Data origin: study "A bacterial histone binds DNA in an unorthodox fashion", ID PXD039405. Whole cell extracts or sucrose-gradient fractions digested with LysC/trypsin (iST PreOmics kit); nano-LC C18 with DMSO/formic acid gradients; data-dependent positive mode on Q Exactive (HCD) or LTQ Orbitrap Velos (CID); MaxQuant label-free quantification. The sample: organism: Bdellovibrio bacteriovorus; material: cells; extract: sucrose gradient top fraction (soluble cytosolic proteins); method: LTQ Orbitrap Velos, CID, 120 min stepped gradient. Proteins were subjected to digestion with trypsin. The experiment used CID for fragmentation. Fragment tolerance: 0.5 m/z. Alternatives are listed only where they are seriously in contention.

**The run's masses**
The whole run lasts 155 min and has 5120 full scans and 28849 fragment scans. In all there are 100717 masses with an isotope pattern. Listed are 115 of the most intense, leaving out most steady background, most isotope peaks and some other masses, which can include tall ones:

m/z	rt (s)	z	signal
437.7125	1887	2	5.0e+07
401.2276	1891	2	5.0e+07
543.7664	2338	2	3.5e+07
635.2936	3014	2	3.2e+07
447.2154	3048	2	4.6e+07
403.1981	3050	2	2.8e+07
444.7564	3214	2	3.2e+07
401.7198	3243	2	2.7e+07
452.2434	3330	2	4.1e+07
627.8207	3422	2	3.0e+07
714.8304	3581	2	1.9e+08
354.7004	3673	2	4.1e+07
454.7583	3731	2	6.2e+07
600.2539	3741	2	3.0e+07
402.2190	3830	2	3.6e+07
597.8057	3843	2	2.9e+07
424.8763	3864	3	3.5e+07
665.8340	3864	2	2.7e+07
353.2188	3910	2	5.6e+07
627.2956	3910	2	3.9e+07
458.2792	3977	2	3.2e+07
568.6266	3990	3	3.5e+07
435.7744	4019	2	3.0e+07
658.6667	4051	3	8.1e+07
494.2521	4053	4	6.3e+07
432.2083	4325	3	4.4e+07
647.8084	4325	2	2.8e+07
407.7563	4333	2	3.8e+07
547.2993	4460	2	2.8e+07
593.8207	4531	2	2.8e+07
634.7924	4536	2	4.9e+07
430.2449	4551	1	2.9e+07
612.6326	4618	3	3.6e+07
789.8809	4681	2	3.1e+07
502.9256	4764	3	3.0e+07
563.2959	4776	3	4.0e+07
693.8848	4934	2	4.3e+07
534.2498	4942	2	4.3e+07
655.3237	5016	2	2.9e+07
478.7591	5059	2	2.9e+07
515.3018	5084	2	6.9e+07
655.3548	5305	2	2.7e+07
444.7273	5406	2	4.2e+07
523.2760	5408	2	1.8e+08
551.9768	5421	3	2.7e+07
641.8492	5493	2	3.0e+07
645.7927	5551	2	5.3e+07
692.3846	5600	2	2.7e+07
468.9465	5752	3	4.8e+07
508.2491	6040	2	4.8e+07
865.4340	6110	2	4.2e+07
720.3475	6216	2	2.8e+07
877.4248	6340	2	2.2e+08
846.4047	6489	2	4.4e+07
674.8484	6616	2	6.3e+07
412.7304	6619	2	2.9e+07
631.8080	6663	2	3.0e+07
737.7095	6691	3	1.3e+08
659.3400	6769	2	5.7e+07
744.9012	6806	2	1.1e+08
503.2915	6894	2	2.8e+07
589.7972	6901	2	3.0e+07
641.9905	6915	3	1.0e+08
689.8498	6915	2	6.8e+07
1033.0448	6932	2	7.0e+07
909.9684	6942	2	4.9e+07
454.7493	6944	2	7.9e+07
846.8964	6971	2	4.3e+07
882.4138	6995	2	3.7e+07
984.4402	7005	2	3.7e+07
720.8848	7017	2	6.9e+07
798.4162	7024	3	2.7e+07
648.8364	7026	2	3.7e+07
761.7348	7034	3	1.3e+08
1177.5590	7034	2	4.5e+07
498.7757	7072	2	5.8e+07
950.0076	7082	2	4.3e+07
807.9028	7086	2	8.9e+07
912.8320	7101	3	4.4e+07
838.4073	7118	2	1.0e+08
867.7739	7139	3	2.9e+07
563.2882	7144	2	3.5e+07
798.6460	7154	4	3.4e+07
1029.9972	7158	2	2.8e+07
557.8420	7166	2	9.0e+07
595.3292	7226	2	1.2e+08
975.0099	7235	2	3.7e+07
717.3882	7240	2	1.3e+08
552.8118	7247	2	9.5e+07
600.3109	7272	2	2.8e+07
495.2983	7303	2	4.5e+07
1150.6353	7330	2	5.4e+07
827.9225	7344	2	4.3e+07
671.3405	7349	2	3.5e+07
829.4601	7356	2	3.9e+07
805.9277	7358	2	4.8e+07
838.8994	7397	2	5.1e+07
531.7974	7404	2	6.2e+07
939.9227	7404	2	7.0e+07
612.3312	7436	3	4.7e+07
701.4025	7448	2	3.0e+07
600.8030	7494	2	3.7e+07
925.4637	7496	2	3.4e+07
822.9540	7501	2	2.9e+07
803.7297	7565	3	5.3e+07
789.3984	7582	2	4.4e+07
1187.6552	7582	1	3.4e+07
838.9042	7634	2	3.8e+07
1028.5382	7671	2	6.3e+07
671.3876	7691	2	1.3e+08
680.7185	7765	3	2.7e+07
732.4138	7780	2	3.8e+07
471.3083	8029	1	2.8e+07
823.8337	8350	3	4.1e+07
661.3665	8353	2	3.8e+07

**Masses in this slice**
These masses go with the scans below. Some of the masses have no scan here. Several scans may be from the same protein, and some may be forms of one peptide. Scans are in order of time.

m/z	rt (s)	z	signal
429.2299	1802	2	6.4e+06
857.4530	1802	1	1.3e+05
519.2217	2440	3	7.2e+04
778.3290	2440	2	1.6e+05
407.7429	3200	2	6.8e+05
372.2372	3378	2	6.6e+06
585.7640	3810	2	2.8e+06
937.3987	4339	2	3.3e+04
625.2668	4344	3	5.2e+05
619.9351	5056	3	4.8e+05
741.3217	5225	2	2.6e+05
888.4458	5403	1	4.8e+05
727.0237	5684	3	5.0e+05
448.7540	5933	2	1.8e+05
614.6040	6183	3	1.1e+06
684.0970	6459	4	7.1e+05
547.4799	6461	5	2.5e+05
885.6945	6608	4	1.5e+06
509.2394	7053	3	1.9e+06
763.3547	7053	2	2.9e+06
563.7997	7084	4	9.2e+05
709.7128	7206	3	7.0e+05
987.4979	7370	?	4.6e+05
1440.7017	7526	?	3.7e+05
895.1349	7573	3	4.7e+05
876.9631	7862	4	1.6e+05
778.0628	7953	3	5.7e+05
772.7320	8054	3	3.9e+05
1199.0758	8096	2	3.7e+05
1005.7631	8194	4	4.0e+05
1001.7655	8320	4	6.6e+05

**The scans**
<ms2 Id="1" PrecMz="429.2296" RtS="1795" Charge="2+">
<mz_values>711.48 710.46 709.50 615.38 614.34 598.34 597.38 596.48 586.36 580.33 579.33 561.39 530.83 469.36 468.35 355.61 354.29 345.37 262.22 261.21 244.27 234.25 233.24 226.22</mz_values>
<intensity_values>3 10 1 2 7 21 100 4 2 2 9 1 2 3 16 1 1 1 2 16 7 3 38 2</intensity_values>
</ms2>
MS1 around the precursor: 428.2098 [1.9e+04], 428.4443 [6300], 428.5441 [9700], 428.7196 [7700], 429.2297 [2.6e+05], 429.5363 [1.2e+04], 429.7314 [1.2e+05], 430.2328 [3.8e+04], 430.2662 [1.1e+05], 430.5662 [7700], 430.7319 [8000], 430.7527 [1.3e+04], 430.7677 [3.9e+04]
Fragment assignments: 244.27 -> y2 | 468.35 -> y4 | 597.38 -> y5 | 710.46 -> y6 | 261.21 -> b2 | 614.34 -> b5 | 579.33 -> y5-18 | 596.48 -> b5-18 | 233.24 -> a2 | 469.36 -> y4 iso1 | 598.34 -> y5 iso1 | 615.38 -> b5 iso1
Proposed peptides:
1) FLESHPK: almost certain
Source protein: Cystathionine gamma-lyase (metB, Q6MGX4)

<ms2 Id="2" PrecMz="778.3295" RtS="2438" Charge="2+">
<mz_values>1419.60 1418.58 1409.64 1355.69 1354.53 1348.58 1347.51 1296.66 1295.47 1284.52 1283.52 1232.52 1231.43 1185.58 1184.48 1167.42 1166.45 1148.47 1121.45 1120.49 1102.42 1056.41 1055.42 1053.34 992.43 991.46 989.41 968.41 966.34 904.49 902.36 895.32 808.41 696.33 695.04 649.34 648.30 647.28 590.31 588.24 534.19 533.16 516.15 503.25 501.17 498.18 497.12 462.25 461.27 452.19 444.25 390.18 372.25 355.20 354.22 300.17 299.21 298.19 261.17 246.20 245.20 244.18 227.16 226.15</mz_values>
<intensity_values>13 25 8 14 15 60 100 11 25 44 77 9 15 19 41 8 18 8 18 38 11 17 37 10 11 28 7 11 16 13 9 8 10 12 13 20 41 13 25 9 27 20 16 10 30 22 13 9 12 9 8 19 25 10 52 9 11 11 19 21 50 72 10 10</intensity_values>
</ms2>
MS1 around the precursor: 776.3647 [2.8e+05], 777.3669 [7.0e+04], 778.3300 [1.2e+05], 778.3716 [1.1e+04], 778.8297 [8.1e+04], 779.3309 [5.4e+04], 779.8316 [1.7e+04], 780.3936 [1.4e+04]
Fragment assignments: 261.17 -> y3 | 390.18 -> y4 | 503.25 -> y5 | 590.31 -> y6 | 808.41 -> y8 | 968.41 -> y9 | 1055.42 -> y10 | 1184.48 -> y11 | 1347.51 -> y12 | 1418.58 -> y13 | 501.17 -> b4 | 588.24 -> b5 | 895.32 -> b7 | 966.34 -> b8 | 1053.34 -> b9 | 1166.45 -> b10 | 1295.47 -> b11 | 648.30 -> b11^2 | 1409.64 -> b13 | 354.22 -> b3-18 | 1148.47 -> b10-18 | 372.25 -> b3 or y4-18 | 355.20 -> b3-18 iso1 | 1056.41 -> y10 iso1 | 1185.58 -> y11 iso1 | 1296.66 -> b11 iso1 | 1348.58 -> y12 iso1 | 1419.60 -> y13 iso1
Proposed peptides:
1) HAYESC(cam)M(ox)ASLEGGK: almost certain
Source protein: Cystathionine gamma-lyase (metB, Q6MGX4)

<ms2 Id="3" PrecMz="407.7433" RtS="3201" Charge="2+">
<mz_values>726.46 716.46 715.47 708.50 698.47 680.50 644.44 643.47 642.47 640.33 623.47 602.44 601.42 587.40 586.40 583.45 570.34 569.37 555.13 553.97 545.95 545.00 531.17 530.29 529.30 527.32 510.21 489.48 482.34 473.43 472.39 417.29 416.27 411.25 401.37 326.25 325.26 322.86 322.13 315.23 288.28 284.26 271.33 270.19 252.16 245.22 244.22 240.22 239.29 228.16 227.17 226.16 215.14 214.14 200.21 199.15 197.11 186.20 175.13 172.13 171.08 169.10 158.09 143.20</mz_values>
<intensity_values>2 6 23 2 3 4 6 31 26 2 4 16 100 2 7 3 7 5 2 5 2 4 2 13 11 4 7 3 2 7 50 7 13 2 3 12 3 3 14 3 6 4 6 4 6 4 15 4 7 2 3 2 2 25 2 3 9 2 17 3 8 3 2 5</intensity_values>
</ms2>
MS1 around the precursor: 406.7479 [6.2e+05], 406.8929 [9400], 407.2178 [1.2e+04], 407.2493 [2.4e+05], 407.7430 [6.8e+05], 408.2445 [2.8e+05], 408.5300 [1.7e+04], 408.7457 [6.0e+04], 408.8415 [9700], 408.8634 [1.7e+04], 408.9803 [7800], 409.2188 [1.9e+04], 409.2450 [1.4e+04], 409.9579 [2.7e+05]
Fragment assignments: 175.13 -> y1 | 288.28 -> y2 | 401.37 -> y3 | 472.39 -> y4 | 601.42 -> y5 | 715.47 -> y6 | 214.14 -> b2 | 527.32 -> b5 | 640.33 -> b6 | 158.09 -> y1-17 | 270.19 -> y2-18 | 583.45 -> y5-18 | 698.47 -> y6-17 | 197.11 -> b2-17 | 325.26 -> b3-18 | 326.25 -> b3-17 | 510.21 -> b5-17 | 623.47 -> b6-17 | 186.20 -> a2 | 315.23 -> a3 | 473.43 -> y4 iso1 | 602.44 -> y5 iso1 | 716.46 -> y6 iso1
Proposed peptides:
1) VNEALLR: almost certain
Source protein: Histidinol-phosphate aminotransferase (hisC, P60998)

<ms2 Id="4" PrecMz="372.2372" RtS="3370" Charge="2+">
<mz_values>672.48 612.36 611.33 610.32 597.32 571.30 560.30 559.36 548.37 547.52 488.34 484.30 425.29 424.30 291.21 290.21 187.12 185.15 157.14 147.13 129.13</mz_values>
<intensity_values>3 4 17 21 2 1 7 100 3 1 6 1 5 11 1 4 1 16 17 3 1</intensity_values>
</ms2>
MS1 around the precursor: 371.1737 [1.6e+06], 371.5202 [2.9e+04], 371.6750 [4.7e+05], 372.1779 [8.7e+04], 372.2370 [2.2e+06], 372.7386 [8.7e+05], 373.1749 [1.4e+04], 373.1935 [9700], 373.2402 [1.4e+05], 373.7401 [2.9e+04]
Fragment assignments: 147.13 -> y1 | 488.34 -> y4 | 559.36 -> y5 | 672.48 -> y6 | 185.15 -> b2 | 484.30 -> b5 | 597.32 -> b6 | 129.13 -> y1-18 | 157.14 -> a2 | 560.30 -> y5 iso1
Proposed peptides:
1) ALAEVIK: less likely
2) ALAEVLK: less likely
3) AIALDIK: less likely
Source protein: Histidinol-phosphate aminotransferase (hisC, P60998), if the peptide is right

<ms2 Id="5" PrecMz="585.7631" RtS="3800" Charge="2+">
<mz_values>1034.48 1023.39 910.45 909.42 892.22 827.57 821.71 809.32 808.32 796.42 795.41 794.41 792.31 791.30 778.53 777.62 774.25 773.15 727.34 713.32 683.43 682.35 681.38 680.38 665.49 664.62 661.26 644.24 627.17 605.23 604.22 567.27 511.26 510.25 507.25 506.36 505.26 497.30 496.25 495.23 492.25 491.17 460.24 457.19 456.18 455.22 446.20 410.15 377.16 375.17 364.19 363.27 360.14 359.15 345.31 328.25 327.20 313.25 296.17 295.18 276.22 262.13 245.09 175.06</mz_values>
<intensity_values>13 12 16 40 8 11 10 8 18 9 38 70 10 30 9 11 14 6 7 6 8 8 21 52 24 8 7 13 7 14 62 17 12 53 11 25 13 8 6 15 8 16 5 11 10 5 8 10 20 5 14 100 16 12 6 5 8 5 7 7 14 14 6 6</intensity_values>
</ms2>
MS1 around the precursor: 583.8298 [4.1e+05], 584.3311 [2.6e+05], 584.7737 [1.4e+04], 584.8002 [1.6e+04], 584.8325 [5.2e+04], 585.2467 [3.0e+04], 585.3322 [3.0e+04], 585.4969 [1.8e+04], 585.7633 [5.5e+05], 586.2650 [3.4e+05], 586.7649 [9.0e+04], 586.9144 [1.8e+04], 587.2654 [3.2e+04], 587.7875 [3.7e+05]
Fragment assignments: 175.06 -> y1 | 276.22 -> y2 | 363.27 -> y3 | 510.25 -> y4 | 567.27 -> y5 | 680.38 -> y6 | 794.41 -> y7 | 909.42 -> y8 | 455.22 -> y8^2 | 1023.39 -> y9 | 262.13 -> b2 | 377.16 -> b3 | 491.17 -> b4 | 604.22 -> b5 | 661.26 -> b6 | 808.32 -> b7 | 345.31 -> y3-18 | 446.20 -> y8-18^2 | 245.09 -> b2-17 | 359.15 -> b3-18 | 360.14 -> b3-17 | 644.24 -> b6-17 | 791.30 -> b7-17 | 364.19 -> y3 iso1 | 511.26 -> y4 iso1 | 605.23 -> b5 iso1 | 681.38 -> y6 iso1 | 792.31 -> b7-17 iso1 | 795.41 -> y7 iso1 | 809.32 -> b7 iso1 | 910.45 -> y8 iso1
Proposed peptides:
1) M(ox)NDNLGFSTR: almost certain
Source protein: Cystathionine gamma-lyase (metB, Q6MGX4)

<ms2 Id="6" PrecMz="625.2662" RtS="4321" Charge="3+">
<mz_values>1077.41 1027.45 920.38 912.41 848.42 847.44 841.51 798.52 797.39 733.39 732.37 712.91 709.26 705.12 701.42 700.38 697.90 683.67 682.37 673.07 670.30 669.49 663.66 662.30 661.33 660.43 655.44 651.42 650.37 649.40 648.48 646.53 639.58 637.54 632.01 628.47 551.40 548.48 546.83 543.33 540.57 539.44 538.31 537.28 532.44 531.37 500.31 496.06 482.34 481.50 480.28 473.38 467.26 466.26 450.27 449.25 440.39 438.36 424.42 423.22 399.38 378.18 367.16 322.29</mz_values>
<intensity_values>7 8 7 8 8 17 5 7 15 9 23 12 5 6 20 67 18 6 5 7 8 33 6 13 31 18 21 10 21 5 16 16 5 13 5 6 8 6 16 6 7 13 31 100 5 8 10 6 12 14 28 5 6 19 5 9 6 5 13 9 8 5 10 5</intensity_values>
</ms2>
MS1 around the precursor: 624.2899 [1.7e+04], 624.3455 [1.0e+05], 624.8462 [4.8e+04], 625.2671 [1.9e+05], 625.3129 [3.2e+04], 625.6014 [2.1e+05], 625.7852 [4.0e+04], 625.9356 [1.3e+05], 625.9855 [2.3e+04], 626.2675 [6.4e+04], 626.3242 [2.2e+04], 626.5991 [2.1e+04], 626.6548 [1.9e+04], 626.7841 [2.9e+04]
Fragment assignments: 322.29 -> y2 | 423.22 -> y3 | 480.28 -> y4 | 537.28 -> y5 | 700.38 -> y6 | 847.44 -> y7 | 424.42 -> y7^2 | 1077.41 -> y9 | 648.48 -> y11^2 | 367.16 -> b4 | 466.26 -> b5 | 650.37 -> b7 | 797.39 -> b8 | 399.38 -> b8^2 | 912.41 -> b9 | 1027.45 -> b10 | 669.49 -> b12^2 | 697.90 -> b13^2 | 682.37 -> y6-18 | 660.43 -> b12-18^2 | 467.26 -> b5 iso1 | 538.31 -> y5 iso1 | 651.42 -> b7 iso1 | 701.42 -> y6 iso1 | 798.52 -> b8 iso1 | 848.42 -> y7 iso1
Proposed peptides:
1) GGDHVIAM(ox)DDM(ox)YGGTFR: almost certain
Source protein: Cystathionine gamma-lyase (metB, Q6MGX4)

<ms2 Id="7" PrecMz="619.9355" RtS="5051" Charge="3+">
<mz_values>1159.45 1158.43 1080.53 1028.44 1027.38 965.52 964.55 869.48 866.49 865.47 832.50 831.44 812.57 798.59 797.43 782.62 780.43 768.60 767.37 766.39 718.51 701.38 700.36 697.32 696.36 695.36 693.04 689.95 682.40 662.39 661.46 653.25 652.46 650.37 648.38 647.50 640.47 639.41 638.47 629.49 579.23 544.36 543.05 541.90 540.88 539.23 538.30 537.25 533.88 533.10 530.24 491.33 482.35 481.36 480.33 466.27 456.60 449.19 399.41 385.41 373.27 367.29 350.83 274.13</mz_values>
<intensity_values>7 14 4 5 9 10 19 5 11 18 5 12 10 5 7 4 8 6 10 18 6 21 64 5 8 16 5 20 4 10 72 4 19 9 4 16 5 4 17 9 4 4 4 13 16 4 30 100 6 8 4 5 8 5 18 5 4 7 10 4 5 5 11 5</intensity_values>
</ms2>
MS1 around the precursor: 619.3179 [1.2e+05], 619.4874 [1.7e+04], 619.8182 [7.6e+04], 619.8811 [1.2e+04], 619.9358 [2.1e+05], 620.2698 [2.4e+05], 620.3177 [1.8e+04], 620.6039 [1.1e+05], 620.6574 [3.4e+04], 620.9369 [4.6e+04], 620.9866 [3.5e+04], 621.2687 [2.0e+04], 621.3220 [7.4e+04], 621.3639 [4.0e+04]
Relative to scan 6, this peptide measures about 15.99 Da lighter. The peaks in common include that scan's b5, b7, b8, b8^2, b10, y4, y5 and y6. Moved by the same mass, divided by the ion's charge: scan 6's b12^2 to 661.46, b13^2 to 689.95, y7 to 831.44, y11^2 to 640.47.
Fragment assignments: 480.33 -> y4 | 537.25 -> y5 | 700.36 -> y6 | 350.83 -> y6^2 | 831.44 -> y7 | 640.47 -> y11^2 | 367.29 -> b4 | 466.27 -> b5 | 579.23 -> b6 | 650.37 -> b7 | 797.43 -> b8 | 399.41 -> b8^2 | 1027.38 -> b10 | 1158.43 -> b11 | 661.46 -> b12^2 | 689.95 -> b13^2 | 718.51 -> b14^2 | 682.40 -> y6-18 | 652.46 -> b12-18^2 | 481.36 -> y4 iso1 | 538.30 -> y5 iso1 | 701.38 -> y6 iso1 | 832.50 -> y7 iso1 | 1028.44 -> b10 iso1 | 1159.45 -> b11 iso1
Proposed peptides:
1) GGDHVIAM(ox)DDMYGGTFR: almost certain
Source protein: Cystathionine gamma-lyase (metB, Q6MGX4)

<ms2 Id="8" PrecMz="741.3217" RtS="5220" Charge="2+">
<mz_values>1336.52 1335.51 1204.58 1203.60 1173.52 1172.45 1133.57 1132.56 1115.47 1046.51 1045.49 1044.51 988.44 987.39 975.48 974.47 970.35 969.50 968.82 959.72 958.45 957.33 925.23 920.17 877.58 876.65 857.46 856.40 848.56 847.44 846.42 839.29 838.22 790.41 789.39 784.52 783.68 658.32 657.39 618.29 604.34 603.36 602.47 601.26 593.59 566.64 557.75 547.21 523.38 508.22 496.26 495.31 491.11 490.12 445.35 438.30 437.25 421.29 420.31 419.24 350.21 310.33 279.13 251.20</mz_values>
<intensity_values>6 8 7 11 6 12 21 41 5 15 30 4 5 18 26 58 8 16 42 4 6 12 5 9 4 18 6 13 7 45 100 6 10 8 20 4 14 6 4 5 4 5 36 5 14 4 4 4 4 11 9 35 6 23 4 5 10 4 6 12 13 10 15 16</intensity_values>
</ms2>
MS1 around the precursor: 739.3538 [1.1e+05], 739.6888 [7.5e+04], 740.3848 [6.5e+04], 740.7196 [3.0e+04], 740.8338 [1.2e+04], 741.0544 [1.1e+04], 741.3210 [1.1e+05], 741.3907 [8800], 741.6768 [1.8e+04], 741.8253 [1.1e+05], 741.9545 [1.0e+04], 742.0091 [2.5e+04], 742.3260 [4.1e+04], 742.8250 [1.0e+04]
Fragment assignments: 310.33 -> y2 | 438.30 -> y3 | 495.31 -> y4 | 789.39 -> y6 | 846.42 -> y7 | 974.47 -> y8 | 1045.49 -> y9 | 523.38 -> y9^2 | 1132.56 -> y10 | 1203.60 -> y11 | 602.47 -> y11^2 | 279.13 -> b2 | 350.21 -> b3 | 437.25 -> b4 | 508.22 -> b5 | 856.40 -> b8 | 987.39 -> b9 | 1044.51 -> b10 | 1172.45 -> b11 | 1335.51 -> b12 | 1115.47 -> y10-17 | 557.75 -> y10-18^2 | 419.24 -> b4-18 | 490.12 -> b5-18 | 618.29 -> b6-18 | 969.50 -> b9-18 | 251.20 -> a2 | 491.11 -> b5-18 iso1 | 496.26 -> y4 iso1 | 790.41 -> y6 iso1 | 847.44 -> y7 iso1 | 857.46 -> b8 iso1 | 975.48 -> y8 iso1 | 988.44 -> b9 iso1 | 1046.51 -> y9 iso1 | 1133.57 -> y10 iso1 | 1173.52 -> b11 iso1 | 1204.58 -> y11 iso1 | 1336.52 -> b12 iso1
Proposed peptides:
1) DYASAQGYMGQYK: almost certain
Source protein: Histidinol-phosphate aminotransferase (hisC, P60998)

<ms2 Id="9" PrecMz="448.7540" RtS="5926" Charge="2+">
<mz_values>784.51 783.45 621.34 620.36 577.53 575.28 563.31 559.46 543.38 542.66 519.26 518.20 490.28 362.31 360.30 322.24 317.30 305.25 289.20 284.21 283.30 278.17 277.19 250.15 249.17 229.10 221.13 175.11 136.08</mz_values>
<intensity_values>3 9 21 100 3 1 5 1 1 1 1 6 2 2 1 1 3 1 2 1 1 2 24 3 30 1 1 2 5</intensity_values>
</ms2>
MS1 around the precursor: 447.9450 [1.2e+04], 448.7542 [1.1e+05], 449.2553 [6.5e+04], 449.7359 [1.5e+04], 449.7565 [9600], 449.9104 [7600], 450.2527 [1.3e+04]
Fragment assignments: 175.11 -> y1 | 563.31 -> y5 | 620.36 -> y6 | 783.45 -> y7 | 277.19 -> b2 | 518.20 -> b5 | 575.28 -> b6 | 249.17 -> a2 | 490.28 -> a5 | 136.08 -> immonium Y | 519.26 -> b5 iso1 | 621.34 -> y6 iso1 | 784.51 -> y7 iso1
Proposed peptides:
1) IYGLAGFR: almost certain
Source protein: Histidinol-phosphate aminotransferase (hisC, P60998)

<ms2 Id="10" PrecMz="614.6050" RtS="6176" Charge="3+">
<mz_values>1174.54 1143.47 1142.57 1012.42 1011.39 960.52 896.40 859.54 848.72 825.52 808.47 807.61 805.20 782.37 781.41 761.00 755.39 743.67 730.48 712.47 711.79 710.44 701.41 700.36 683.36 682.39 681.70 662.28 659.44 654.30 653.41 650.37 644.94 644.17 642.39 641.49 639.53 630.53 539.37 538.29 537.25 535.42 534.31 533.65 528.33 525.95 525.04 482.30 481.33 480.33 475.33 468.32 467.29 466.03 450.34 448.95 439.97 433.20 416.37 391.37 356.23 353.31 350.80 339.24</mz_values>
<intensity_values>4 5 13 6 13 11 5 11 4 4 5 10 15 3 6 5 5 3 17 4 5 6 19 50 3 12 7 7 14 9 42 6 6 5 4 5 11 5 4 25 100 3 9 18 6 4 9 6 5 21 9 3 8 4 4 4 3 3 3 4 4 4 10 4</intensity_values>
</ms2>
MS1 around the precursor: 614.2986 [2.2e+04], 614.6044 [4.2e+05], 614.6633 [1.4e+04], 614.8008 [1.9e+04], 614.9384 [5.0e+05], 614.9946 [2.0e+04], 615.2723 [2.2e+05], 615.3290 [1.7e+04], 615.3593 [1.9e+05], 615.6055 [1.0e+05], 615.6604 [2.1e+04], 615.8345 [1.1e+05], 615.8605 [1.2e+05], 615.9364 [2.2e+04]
Relative to scan 7, this peptide measures about 15.99 Da lighter. Recurring here: that scan's b7, y4, y5, y6 and y6^2. Moved by the same mass, divided by the ion's charge: scan 7's b8 to 781.41, b8^2 to 391.37, b10 to 1011.39, b11 to 1142.57, b12^2 to 653.41.
Fragment assignments: 480.33 -> y4 | 537.25 -> y5 | 700.36 -> y6 | 350.80 -> y6^2 | 650.37 -> b7 | 781.41 -> b8 | 391.37 -> b8^2 | 896.40 -> b9 | 1011.39 -> b10 | 1142.57 -> b11 | 653.41 -> b12^2 | 710.44 -> b14^2 | 761.00 -> b15^2 | 481.33 -> y4 iso1 | 538.29 -> y5 iso1 | 701.41 -> y6 iso1 | 782.37 -> b8 iso1 | 1012.42 -> b10 iso1 | 1143.47 -> b11 iso1
Proposed peptides:
1) GGDHVIAMDDMYGGTFR: almost certain
Source protein: Cystathionine gamma-lyase (metB, Q6MGX4)

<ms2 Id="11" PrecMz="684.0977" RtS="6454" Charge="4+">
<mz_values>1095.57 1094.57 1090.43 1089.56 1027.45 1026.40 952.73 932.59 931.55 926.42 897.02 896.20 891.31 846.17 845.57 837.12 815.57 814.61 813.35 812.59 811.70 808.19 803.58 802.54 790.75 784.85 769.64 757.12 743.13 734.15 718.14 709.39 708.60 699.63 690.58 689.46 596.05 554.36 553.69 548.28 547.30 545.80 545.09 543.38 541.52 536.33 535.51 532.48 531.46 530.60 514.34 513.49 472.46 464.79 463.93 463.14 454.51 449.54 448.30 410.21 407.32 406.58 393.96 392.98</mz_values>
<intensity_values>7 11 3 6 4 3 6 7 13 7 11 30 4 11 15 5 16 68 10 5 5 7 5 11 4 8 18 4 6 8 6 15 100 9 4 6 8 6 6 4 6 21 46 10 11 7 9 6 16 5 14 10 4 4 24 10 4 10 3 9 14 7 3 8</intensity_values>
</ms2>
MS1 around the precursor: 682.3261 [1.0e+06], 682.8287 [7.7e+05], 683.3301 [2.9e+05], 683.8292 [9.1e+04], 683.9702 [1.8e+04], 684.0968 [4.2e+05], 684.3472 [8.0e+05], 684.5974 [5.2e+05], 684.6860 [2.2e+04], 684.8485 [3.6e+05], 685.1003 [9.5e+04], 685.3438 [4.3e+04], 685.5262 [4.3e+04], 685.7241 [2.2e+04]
Fragment assignments: 448.30 -> y4 | 689.46 -> y6 | 802.54 -> y7 | 931.55 -> y8 | 1094.57 -> y9 | 814.61 -> y14^2 | 543.38 -> y14^3 | 896.20 -> y15^2 | 952.73 -> y16^2 | 769.64 -> y19^3 | 845.57 -> y21^3 | 410.21 -> b4-18 | 813.35 -> b7-17 | 926.42 -> b8-17 | 1089.56 -> b9-17 | 708.60 -> y12^2 or b12^2 | 803.58 -> y7 iso1 | 932.59 -> y8 iso1 | 1090.43 -> b9-17 iso1 | 1095.57 -> y9 iso1
Proposed peptides:
1) QALDHQHLYPDPSHYELLQTLSK: almost certain
Source protein: Histidinol-phosphate aminotransferase (hisC, P60998)

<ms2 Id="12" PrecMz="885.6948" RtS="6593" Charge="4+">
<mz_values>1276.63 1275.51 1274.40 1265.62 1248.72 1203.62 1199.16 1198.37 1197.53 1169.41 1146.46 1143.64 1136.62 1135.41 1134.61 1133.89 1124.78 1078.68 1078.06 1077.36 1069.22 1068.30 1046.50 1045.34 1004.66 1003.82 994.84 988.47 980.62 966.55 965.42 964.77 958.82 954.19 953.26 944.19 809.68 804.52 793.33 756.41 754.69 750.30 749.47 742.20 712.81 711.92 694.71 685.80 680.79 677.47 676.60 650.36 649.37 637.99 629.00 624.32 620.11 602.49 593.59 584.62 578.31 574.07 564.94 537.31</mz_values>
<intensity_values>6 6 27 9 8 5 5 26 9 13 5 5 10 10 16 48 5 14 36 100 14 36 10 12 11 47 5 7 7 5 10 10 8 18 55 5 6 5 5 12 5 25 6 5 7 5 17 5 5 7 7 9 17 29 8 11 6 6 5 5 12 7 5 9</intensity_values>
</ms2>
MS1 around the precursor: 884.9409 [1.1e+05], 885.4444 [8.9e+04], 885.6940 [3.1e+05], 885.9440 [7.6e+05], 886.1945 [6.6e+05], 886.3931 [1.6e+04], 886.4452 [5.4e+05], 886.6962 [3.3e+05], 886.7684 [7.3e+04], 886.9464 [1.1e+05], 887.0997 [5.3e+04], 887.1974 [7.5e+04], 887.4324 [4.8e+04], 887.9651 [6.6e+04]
Fragment assignments: 537.31 -> y5 | 624.32 -> y6 | 980.62 -> y9 | 1143.64 -> y10 | 953.26 -> y17^2 | 1003.82 -> y18^2 | 1077.36 -> y19^2 | 1133.89 -> y20^2 | 756.41 -> y20^3 | 1169.41 -> y21^2 | 1197.53 -> y22^2 | 964.77 -> y27^3 | 578.31 -> b6 | 649.37 -> b7 | 1045.34 -> b11 | 1146.46 -> b12 | 1203.62 -> b13 | 1274.40 -> b14 | 637.99 -> b14^2 | 694.71 -> b15^2 | 650.36 -> b7 iso1 | 1046.50 -> b11 iso1 | 1275.51 -> b14 iso1
Proposed peptides:
1) AIHAGQAPDPSTGAIM(ox)TPVYLTSTYVQESPGVHK: highly likely
Source protein: Cystathionine gamma-lyase (metB, Q6MGX4)

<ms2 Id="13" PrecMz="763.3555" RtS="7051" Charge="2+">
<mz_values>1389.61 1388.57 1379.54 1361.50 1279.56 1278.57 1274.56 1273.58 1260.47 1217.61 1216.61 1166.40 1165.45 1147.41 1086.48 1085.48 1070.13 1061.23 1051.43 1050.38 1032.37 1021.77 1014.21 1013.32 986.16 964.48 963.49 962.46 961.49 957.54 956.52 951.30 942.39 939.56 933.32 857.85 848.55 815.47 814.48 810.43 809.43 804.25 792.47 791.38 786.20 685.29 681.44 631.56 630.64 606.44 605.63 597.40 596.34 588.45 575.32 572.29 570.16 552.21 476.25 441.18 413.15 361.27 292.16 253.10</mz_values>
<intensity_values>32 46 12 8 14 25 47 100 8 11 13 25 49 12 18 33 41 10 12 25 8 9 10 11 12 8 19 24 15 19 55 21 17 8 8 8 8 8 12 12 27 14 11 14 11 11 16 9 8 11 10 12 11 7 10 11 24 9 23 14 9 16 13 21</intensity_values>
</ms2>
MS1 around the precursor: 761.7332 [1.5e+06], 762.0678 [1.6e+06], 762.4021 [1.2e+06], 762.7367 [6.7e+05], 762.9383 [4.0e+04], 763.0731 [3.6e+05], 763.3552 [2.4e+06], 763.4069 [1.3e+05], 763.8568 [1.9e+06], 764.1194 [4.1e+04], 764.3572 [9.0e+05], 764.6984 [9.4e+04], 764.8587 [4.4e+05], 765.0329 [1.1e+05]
Fragment assignments: 361.27 -> y3 | 476.25 -> y4 | 575.32 -> y5 | 809.43 -> y7 | 956.52 -> y8 | 1085.48 -> y9 | 1216.61 -> y10 | 1273.58 -> y11 | 1388.57 -> y12 | 253.10 -> b2 | 441.18 -> b4 | 570.16 -> b5 | 804.25 -> b7 | 951.30 -> b8 | 1050.38 -> b9 | 1165.45 -> b10 | 1278.57 -> b11 | 1379.54 -> b12 | 791.38 -> y7-18 | 939.56 -> y8-17 | 292.16 -> b3-18 | 552.21 -> b5-18 | 786.20 -> b7-18 | 933.32 -> b8-18 | 1032.37 -> b9-18 | 1147.41 -> b10-18 | 1260.47 -> b11-18 | 1361.50 -> b12-18 | 413.15 -> a4 | 810.43 -> y7 iso1 | 957.54 -> y8 iso1 | 1051.43 -> b9 iso1 | 1086.48 -> y9 iso1 | 1166.40 -> b10 iso1 | 1217.61 -> y10 iso1 | 1274.56 -> y11 iso1 | 1279.56 -> b11 iso1 | 1389.61 -> y12 iso1
Proposed peptides:
1) HDGMEFSFVDLTK: almost certain
Source protein: Cystathionine gamma-lyase (metB, Q6MGX4)

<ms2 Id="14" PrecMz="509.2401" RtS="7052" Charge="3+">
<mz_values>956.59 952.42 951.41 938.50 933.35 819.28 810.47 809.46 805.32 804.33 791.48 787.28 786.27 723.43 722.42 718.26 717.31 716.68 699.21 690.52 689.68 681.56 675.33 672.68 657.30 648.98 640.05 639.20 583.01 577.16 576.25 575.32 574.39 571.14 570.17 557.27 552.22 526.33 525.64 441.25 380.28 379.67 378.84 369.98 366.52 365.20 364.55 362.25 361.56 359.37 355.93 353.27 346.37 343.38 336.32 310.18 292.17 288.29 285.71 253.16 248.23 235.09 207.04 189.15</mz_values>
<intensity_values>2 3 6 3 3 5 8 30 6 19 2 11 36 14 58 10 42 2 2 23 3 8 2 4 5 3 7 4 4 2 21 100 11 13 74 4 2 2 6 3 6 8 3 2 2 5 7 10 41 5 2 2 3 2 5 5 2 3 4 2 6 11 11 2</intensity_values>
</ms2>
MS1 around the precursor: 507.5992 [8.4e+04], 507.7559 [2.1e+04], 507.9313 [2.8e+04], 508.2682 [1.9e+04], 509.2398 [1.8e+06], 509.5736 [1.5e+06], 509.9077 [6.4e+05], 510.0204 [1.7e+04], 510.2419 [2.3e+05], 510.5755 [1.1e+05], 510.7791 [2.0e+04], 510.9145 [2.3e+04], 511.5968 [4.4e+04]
Same neutral mass as scan 13, in a different charge state and at about the same time. Shared peaks include scan 13's b2, b4, b5, b7, b8, y5, y7 and y8.
Fragment assignments: 248.23 -> y2 | 575.32 -> y5 | 722.42 -> y6 | 361.56 -> y6^2 | 809.46 -> y7 | 956.59 -> y8 | 253.16 -> b2 | 310.18 -> b3 | 441.25 -> b4 | 570.17 -> b5 | 285.71 -> b5^2 | 717.31 -> b6 | 804.33 -> b7 | 951.41 -> b8 | 690.52 -> b12^2 | 791.48 -> y7-18 | 938.50 -> y8-18 | 235.09 -> b2-18 | 786.27 -> b7-18 | 933.35 -> b8-18 | 574.39 -> b10-18^2 | 571.14 -> b5 iso1 | 576.25 -> y5 iso1 | 718.26 -> b6 iso1 | 723.43 -> y6 iso1 | 787.28 -> b7-18 iso1 | 805.32 -> b7 iso1 | 810.47 -> y7 iso1 | 952.42 -> b8 iso1
Proposed peptides:
1) HDGMEFSFVDLTK: almost certain
Source protein: Cystathionine gamma-lyase (metB, Q6MGX4)

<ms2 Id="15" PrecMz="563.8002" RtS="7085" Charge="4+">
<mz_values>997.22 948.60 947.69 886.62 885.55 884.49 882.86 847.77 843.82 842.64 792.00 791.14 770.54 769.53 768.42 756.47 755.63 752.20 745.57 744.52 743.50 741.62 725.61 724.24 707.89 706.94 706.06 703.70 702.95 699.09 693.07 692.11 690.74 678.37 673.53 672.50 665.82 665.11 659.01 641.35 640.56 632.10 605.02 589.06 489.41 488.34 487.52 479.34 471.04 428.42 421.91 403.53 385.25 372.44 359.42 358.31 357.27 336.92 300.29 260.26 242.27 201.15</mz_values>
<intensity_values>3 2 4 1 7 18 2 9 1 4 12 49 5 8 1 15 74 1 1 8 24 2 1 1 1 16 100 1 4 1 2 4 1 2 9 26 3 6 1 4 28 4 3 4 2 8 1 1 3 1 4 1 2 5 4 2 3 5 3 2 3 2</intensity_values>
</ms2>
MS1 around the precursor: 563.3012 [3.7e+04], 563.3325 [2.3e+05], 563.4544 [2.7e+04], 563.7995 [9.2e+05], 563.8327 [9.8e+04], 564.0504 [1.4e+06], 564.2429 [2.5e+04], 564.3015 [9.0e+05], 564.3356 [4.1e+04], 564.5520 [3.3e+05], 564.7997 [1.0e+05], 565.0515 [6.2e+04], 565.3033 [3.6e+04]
Fragment assignments: 260.26 -> y2 | 359.42 -> y3 | 488.34 -> y4 | 672.50 -> y6 | 336.92 -> y6^2 | 743.50 -> y7 | 372.44 -> y7^2 | 842.64 -> y8 | 201.15 -> b2 | 300.29 -> b3 | 357.27 -> b4 | 605.02 -> b11^2 | 640.56 -> b12^2 | 706.06 -> b13^2 | 755.63 -> b14^2 | 791.14 -> b15^2 | 847.77 -> b16^2 | 947.69 -> b18^2 | 997.22 -> b19^2 | 242.27 -> y2-18 | 489.41 -> y4 iso1 | 673.53 -> y6 iso1 | 843.82 -> y8 iso1
Proposed peptides:
1) LSVGRDHENEAAMVALAEVLK: almost certain
Source protein: Histidinol-phosphate aminotransferase (hisC, P60998)

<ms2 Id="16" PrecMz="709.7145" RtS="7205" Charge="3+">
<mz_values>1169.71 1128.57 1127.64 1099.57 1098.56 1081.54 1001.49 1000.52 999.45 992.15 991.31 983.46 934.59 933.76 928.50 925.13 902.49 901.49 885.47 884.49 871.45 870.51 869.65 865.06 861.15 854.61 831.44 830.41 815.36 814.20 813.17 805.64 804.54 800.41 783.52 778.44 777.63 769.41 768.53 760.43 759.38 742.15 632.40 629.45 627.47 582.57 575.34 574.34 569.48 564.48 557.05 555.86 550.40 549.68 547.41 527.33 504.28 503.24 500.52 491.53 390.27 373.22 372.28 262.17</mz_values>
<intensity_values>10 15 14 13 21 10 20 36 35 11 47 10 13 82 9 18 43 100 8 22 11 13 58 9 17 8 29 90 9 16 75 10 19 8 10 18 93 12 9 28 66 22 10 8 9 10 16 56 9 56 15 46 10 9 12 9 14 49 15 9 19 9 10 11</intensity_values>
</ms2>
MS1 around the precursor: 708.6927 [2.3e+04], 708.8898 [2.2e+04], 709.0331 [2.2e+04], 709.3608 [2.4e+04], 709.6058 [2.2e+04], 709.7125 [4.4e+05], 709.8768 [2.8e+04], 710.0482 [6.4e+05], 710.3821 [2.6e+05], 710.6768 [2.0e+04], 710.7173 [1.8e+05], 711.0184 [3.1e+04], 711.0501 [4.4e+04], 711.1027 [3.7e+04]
Fragment assignments: 262.17 -> y2 | 390.27 -> y3 | 503.24 -> y4 | 574.34 -> y5 | 759.38 -> y7 | 830.41 -> y8 | 901.49 -> y9 | 1000.52 -> y10 | 1128.57 -> y11 | 928.50 -> b8 | 999.45 -> b9 | 1127.64 -> b10 | 564.48 -> b10^2 | 742.15 -> b14^2 | 777.63 -> b15^2 | 813.17 -> b16^2 | 869.65 -> b17^2 | 933.76 -> b18^2 | 991.31 -> b19^2 | 983.46 -> y10-17 | 768.53 -> b15-18^2 | 500.52 -> b9^2 or y10^2 | 504.28 -> y4 iso1 | 575.34 -> y5 iso1 | 760.43 -> y7 iso1 | 831.44 -> y8 iso1 | 902.49 -> y9 iso1 | 1001.49 -> y10 iso1
Proposed peptides:
1) KPFNVNDLAQVAANAALQDK: almost certain
Source protein: Histidinol-phosphate aminotransferase (hisC, P60998)

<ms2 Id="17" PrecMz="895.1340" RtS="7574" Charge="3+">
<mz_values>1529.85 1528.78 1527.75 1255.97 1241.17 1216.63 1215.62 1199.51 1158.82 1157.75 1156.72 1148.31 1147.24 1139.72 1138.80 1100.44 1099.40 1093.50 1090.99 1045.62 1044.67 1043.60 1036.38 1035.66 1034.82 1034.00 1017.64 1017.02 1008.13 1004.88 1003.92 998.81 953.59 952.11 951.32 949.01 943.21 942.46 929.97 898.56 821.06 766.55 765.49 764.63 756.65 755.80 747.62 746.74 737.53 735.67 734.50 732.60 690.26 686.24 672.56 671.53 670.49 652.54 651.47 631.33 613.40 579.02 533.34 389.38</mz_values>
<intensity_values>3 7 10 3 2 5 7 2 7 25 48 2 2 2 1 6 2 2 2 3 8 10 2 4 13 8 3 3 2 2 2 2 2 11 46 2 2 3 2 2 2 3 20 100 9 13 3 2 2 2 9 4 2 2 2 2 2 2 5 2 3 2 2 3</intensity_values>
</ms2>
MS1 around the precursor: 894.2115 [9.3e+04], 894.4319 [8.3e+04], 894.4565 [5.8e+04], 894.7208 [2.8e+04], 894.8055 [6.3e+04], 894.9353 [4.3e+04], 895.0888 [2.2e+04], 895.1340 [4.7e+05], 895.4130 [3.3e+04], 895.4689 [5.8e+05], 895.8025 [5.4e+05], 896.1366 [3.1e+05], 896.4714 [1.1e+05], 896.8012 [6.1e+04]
Fragment assignments: 389.38 -> y3 | 651.47 -> y5 | 1215.62 -> y10 | 1527.75 -> y13 | 764.63 -> y13^2 | 951.32 -> y16^2 | 1036.38 -> y18^2 | 613.40 -> b5 | 670.49 -> b6 | 1043.60 -> b9 | 1156.72 -> b10 | 1017.02 -> b18^2 | 755.80 -> y13-18^2 or y13-17^2 | 652.54 -> y5 iso1 | 1157.75 -> b10 iso1 | 1216.63 -> y10 iso1 | 1528.78 -> y13 iso1
Proposed peptides:
1) KLEELGLPYIPSQGNFVM(ox)FDTLR: almost certain
Source protein: Histidinol-phosphate aminotransferase (hisC, P60998)

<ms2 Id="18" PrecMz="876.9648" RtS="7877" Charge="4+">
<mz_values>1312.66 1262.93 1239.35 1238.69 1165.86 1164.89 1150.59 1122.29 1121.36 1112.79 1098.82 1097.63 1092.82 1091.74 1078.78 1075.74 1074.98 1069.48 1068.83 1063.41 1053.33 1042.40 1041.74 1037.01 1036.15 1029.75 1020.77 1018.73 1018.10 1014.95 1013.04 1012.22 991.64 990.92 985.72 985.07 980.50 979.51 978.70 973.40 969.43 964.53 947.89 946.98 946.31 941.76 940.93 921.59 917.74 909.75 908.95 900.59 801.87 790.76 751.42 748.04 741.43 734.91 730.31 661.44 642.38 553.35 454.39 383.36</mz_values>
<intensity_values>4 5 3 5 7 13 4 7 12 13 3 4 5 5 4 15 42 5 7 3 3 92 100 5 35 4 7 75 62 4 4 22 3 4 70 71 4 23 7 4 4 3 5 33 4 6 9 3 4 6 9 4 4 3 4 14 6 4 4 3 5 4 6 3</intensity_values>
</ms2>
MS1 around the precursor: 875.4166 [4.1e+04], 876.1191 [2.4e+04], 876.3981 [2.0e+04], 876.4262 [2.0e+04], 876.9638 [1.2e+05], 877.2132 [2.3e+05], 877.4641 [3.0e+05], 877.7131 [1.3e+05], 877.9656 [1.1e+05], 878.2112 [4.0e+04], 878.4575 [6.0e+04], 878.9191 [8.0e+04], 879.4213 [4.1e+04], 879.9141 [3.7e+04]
Fragment assignments: 642.38 -> y6 | 741.43 -> y7 | 1097.63 -> y11 | 917.74 -> y17^2 | 1121.36 -> y20^2 | 748.04 -> y20^3 | 1164.89 -> y21^2 | 946.98 -> y25^3 | 985.07 -> y26^3 | 1041.74 -> y28^3 | 383.36 -> b4 | 454.39 -> b5 | 553.35 -> b6 | 900.59 -> b16^2 | 978.70 -> b17^2 | 940.93 -> y25-18^3 or y25-17^3 | 1012.22 -> y27-18^3 or y27-17^3 | 1018.10 -> y27^3 or b18-18^2 | 1098.82 -> y11 iso1
Proposed peptides:
1) GILVAVDNTFM(ox)SPYFQRPLELGADIVVHSATK: more likely than not
2) GIIVAVDNTFM(ox)SPYFQRPLELGADIVVHSATK: less likely
Leucine and isoleucine cannot be told apart here.
Source protein: Cystathionine gamma-lyase (metB, Q6MGX4)

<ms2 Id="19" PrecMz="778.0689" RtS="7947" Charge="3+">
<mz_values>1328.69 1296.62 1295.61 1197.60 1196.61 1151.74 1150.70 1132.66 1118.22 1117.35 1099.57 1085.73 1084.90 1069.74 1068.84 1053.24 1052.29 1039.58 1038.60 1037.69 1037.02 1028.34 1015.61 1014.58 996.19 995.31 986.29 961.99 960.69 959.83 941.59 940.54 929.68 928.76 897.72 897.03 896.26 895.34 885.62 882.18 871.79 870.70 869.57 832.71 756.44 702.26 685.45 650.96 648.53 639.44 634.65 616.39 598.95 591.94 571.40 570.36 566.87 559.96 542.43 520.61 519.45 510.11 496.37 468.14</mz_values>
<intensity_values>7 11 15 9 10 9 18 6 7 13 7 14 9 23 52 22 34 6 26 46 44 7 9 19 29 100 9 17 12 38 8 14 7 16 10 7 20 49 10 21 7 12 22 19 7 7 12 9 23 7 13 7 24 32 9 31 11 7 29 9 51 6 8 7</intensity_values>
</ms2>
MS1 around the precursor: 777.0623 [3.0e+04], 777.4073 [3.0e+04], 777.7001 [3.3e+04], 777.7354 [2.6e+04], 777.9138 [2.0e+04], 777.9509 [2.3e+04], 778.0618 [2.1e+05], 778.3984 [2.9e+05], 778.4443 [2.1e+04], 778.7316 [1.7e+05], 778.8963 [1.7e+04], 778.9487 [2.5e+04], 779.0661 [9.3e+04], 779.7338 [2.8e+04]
Fragment assignments: 570.36 -> y4 | 685.45 -> y5 | 756.44 -> y6 | 869.57 -> y7 | 940.54 -> y8 | 1037.69 -> y9 | 519.45 -> y9^2 | 1150.70 -> y10 | 895.34 -> y15^2 | 959.83 -> y16^2 | 995.31 -> y17^2 | 1068.84 -> y18^2 | 1117.35 -> y19^2 | 591.94 -> b10^2 | 1295.61 -> b11 | 648.53 -> b11^2 | 882.18 -> b16^2 | 1037.02 -> b18^2 | 1132.66 -> y10-18 | 639.44 -> b11-18^2 | 571.40 -> y4 iso1 | 870.70 -> y7 iso1 | 941.59 -> y8 iso1 | 1038.60 -> y9 iso1 | 1151.74 -> y10 iso1 | 1296.62 -> b11 iso1
Proposed peptides:
1) VPM(ox)AEGYRFDLPAIADYFLK: highly likely
Source protein: Histidinol-phosphate aminotransferase (hisC, P60998)

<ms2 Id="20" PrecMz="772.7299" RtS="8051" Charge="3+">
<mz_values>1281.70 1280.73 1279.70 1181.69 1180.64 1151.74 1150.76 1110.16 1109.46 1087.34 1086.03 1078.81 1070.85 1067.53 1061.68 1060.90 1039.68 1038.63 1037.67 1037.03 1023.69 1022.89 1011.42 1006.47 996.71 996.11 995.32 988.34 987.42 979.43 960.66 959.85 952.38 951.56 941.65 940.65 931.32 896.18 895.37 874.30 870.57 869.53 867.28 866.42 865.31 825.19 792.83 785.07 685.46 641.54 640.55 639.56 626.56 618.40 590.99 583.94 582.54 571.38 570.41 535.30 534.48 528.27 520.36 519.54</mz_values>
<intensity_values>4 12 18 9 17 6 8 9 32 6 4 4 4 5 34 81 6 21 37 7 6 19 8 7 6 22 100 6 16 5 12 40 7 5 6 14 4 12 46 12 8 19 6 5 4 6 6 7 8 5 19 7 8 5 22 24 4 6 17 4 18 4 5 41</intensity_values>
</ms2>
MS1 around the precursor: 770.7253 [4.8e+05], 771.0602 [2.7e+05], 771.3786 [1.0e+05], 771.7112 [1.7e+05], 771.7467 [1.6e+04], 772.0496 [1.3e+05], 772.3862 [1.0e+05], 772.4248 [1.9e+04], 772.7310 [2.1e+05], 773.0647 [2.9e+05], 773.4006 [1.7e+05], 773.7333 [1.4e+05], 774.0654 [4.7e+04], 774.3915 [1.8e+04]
Relative to scan 19, the neutral mass is about 16.02 Da lighter. Shared peaks include scan 19's y7, y8, y9, y9^2, y10, y15^2, y16^2 and y17^2. Shifted by that mass, divided by the ion's charge: that scan's b10^2 to 583.94, b11 to 1279.70, b11^2 to 640.55, b16^2 to 874.30, y18^2 to 1060.90.
Fragment assignments: 570.41 -> y4 | 685.46 -> y5 | 869.53 -> y7 | 940.65 -> y8 | 1037.67 -> y9 | 519.54 -> y9^2 | 1150.76 -> y10 | 785.07 -> y13^2 | 895.37 -> y15^2 | 959.85 -> y16^2 | 995.32 -> y17^2 | 1060.90 -> y18^2 | 1109.46 -> y19^2 | 528.27 -> b5 | 583.94 -> b10^2 | 1279.70 -> b11 | 640.55 -> b11^2 | 874.30 -> b16^2 | 571.38 -> y4 iso1 | 870.57 -> y7 iso1 | 941.65 -> y8 iso1 | 1038.63 -> y9 iso1 | 1151.74 -> y10 iso1 | 1280.73 -> b11 iso1
Proposed peptides:
1) VPMAEGYRFDLPAIADYFLK: almost certain
Source protein: Histidinol-phosphate aminotransferase (hisC, P60998)

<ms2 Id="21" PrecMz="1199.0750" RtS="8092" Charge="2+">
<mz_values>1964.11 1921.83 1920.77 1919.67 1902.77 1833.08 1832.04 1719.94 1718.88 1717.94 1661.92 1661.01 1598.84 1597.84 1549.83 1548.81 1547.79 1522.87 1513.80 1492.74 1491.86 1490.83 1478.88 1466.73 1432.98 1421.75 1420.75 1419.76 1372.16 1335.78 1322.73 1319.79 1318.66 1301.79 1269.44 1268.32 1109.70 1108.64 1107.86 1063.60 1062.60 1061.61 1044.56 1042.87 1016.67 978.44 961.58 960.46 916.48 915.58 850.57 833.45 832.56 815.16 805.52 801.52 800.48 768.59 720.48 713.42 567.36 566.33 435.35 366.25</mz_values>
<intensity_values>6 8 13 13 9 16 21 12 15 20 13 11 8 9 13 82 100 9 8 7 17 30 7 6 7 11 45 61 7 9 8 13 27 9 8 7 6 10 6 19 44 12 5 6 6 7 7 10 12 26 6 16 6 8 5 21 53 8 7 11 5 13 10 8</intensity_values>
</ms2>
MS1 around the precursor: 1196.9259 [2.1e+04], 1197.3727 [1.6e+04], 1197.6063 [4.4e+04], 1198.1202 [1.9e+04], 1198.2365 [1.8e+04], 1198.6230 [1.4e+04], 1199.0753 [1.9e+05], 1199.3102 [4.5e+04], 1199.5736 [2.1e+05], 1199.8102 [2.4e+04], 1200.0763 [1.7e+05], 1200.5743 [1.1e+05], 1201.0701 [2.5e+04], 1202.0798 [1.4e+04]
Fragment assignments: 435.35 -> y3 | 713.42 -> y5 | 800.48 -> y6 | 915.58 -> y7 | 1062.60 -> y8 | 1318.66 -> y11 | 1419.76 -> y12 | 1490.83 -> y13 | 1547.79 -> y14 | 1661.01 -> y15 | 1717.94 -> y16 | 1832.04 -> y17 | 1016.67 -> y19^2 | 366.25 -> b3 | 850.57 -> b8 | 978.44 -> b10 | 1335.78 -> b14 | 1597.84 -> b16 | 1044.56 -> y8-18 | 720.48 -> b7-17 | 832.56 -> b8-18 | 833.45 -> b8-17 | 960.46 -> b10-18 | 1061.61 -> b11-18 | 566.33 -> b5 or y4 | 801.52 -> y6 iso1 | 916.48 -> y7 iso1 | 1063.60 -> y8 iso1 | 1319.79 -> y11 iso1 | 1420.75 -> y12 iso1 | 1491.86 -> y13 iso1 | 1548.81 -> y14 iso1 | 1598.84 -> b16 iso1 | 1661.92 -> y15 iso1 | 1718.88 -> y16 iso1 | 1833.08 -> y17 iso1
Proposed peptides:
1) M(ox)AFLSNGIGATQGAFDSFMFLR: almost certain
Source protein: Cystathionine gamma-lyase (metB, Q6MGX4)

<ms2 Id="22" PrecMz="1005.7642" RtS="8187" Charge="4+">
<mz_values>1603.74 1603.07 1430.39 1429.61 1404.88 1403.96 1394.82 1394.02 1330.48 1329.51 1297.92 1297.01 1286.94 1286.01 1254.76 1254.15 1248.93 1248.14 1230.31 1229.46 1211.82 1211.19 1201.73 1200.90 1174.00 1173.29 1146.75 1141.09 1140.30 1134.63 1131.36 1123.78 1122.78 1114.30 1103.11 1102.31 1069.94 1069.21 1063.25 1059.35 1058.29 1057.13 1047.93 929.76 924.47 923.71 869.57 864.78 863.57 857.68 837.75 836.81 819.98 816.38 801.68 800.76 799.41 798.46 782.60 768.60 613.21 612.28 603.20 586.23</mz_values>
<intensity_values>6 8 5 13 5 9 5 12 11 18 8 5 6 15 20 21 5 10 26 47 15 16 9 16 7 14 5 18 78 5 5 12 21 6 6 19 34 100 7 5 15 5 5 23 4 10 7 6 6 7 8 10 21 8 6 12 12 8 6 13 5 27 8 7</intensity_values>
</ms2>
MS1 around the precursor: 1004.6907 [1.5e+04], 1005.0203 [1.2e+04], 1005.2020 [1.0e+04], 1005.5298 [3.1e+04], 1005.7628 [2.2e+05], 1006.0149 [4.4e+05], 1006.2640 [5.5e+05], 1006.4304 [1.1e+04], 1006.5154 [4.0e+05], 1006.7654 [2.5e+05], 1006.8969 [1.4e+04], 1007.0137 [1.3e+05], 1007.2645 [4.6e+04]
Fragment assignments: 612.28 -> y5 | 798.46 -> y7 | 869.57 -> y8 | 1254.76 -> y11 | 768.60 -> y14^2 | 836.81 -> y15^2 | 1058.29 -> y19^2 | 1122.78 -> y20^2 | 1200.90 -> y22^2 | 800.76 -> y22^3 | 1229.46 -> y23^2 | 819.98 -> y23^3 | 857.68 -> y24^3 | 1329.51 -> y25^2 | 1394.02 -> y26^2 | 929.76 -> y26^3 | 1429.61 -> y27^2 | 1069.21 -> y30^3 | 1140.30 -> y32^3 | 1173.29 -> y33^3 | 1211.19 -> y34^3 | 1254.15 -> y35^3 | 603.20 -> b5 | 816.38 -> b7 | 586.23 -> b5-17 | 799.41 -> b7-17 | 1603.74 -> b15-17 | 1286.01 -> y24^2 or y36-18^3 | 1603.07 -> y30^2 or b30-18^2 | 613.21 -> y5 iso1
Proposed peptides:
1) FLENVNVFSLAESLGGVESLIEHPAIM(ox)THASVPPENR: almost certain
Source protein: Cystathionine gamma-lyase (metB, Q6MGX4)

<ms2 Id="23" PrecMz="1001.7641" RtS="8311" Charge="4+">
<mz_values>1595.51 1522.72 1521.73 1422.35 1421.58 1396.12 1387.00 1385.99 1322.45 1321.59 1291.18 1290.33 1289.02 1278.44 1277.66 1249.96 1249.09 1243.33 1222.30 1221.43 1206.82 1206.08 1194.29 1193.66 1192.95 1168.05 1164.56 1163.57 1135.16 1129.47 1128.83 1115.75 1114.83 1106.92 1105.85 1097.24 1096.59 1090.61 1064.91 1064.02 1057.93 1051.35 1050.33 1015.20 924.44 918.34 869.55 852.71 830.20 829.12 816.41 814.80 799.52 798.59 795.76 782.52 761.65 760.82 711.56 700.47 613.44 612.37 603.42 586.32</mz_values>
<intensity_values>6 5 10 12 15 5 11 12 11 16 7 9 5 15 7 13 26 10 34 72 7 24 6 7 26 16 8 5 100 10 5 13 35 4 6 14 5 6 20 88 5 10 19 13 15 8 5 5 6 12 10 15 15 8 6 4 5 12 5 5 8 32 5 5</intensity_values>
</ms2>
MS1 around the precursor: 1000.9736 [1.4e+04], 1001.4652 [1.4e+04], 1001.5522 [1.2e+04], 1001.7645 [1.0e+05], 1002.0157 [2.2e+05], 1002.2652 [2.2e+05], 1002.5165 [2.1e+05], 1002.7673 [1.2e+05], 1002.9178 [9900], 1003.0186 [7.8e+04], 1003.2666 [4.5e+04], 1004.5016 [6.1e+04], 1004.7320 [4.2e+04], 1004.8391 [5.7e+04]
Relative to scan 22, the neutral mass is about 16.00 Da lighter. Recurring here: scan 22's b7 and y5. Moved by the same mass, divided by the ion's charge: that scan's y20^2 to 1114.83, y22^2 to 1192.95, y23^2 to 1221.43, y25^2 to 1321.59, y26^2 to 1385.99.
Fragment assignments: 612.37 -> y5 | 1114.83 -> y20^2 | 1164.56 -> y21^2 | 1192.95 -> y22^2 | 1221.43 -> y23^2 | 1277.66 -> y24^2 | 1321.59 -> y25^2 | 1385.99 -> y26^2 | 1421.58 -> y27^2 | 1521.73 -> y29^2 | 1096.59 -> y31^3 | 816.41 -> b7 | 1050.33 -> b9 | 1163.57 -> b10 | 1243.33 -> b23^2 | 613.44 -> y5 iso1 | 1051.35 -> b9 iso1
Proposed peptides:
1) FLENVNVFSLAESLGGVESLIEHPAIMTHASVPPENR: almost certain
Source protein: Cystathionine gamma-lyase (metB, Q6MGX4)

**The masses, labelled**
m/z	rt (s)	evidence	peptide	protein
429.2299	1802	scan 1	FLESHPK	metB
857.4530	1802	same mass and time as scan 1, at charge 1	FLESHPK	metB
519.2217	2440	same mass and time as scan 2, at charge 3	HAYESC(cam)M(ox)ASLEGGK	metB
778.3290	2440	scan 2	HAYESC(cam)M(ox)ASLEGGK	metB
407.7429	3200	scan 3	VNEALLR	hisC
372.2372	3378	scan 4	ALAEVIK (only a guess)	hisC, if the peptide is right
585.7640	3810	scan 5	M(ox)NDNLGFSTR	metB
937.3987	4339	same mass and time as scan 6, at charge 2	GGDHVIAM(ox)DDM(ox)YGGTFR	metB
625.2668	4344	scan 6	GGDHVIAM(ox)DDM(ox)YGGTFR	metB
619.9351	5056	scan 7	GGDHVIAM(ox)DDMYGGTFR	metB
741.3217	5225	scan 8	DYASAQGYMGQYK	hisC
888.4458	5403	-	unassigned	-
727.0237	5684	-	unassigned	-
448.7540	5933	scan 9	IYGLAGFR	hisC
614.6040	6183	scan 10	GGDHVIAMDDMYGGTFR	metB
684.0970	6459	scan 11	QALDHQHLYPDPSHYELLQTLSK	hisC
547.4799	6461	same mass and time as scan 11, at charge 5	QALDHQHLYPDPSHYELLQTLSK	hisC
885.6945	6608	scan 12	AIHAGQAPDPSTGAIM(ox)TPVYLTSTYVQESPGVHK	metB
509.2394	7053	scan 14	HDGMEFSFVDLTK	metB
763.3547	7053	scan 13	HDGMEFSFVDLTK	metB
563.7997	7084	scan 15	LSVGRDHENEAAMVALAEVLK	hisC
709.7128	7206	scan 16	KPFNVNDLAQVAANAALQDK	hisC
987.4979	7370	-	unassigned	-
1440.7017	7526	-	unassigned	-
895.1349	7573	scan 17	KLEELGLPYIPSQGNFVM(ox)FDTLR	hisC
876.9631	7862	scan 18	GILVAVDNTFM(ox)SPYFQRPLELGADIVVHSATK (I or L uncertain)	metB
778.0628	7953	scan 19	VPM(ox)AEGYRFDLPAIADYFLK	hisC
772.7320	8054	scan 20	VPMAEGYRFDLPAIADYFLK	hisC
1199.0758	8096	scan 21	M(ox)AFLSNGIGATQGAFDSFMFLR	metB
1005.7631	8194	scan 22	FLENVNVFSLAESLGGVESLIEHPAIM(ox)THASVPPENR	metB
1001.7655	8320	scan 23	FLENVNVFSLAESLGGVESLIEHPAIMTHASVPPENR	metB

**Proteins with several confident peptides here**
- Scans 1, 2, 5, 6, 7, 10, 12, 13, 14, 18, 21, 22 and 23: 9 peptides of Cystathionine gamma-lyase (metB, Q6MGX4). These scans cover residues 4-47, 60-73, 94-110, 118-130, 171-202, 226-247, 269-275 and 318-354 of its 387 residues.
- Scans 3, 8, 9, 11, 15, 16, 17, 19 and 20: 8 peptides of Histidinol-phosphate aminotransferase (hisC, P60998). These scans cover residues 53-75, 132-151, 207-219, 230-237, 256-275, 295-317, 322-328 and 347-367 of its 372 residues. Scan 4 may belong here too.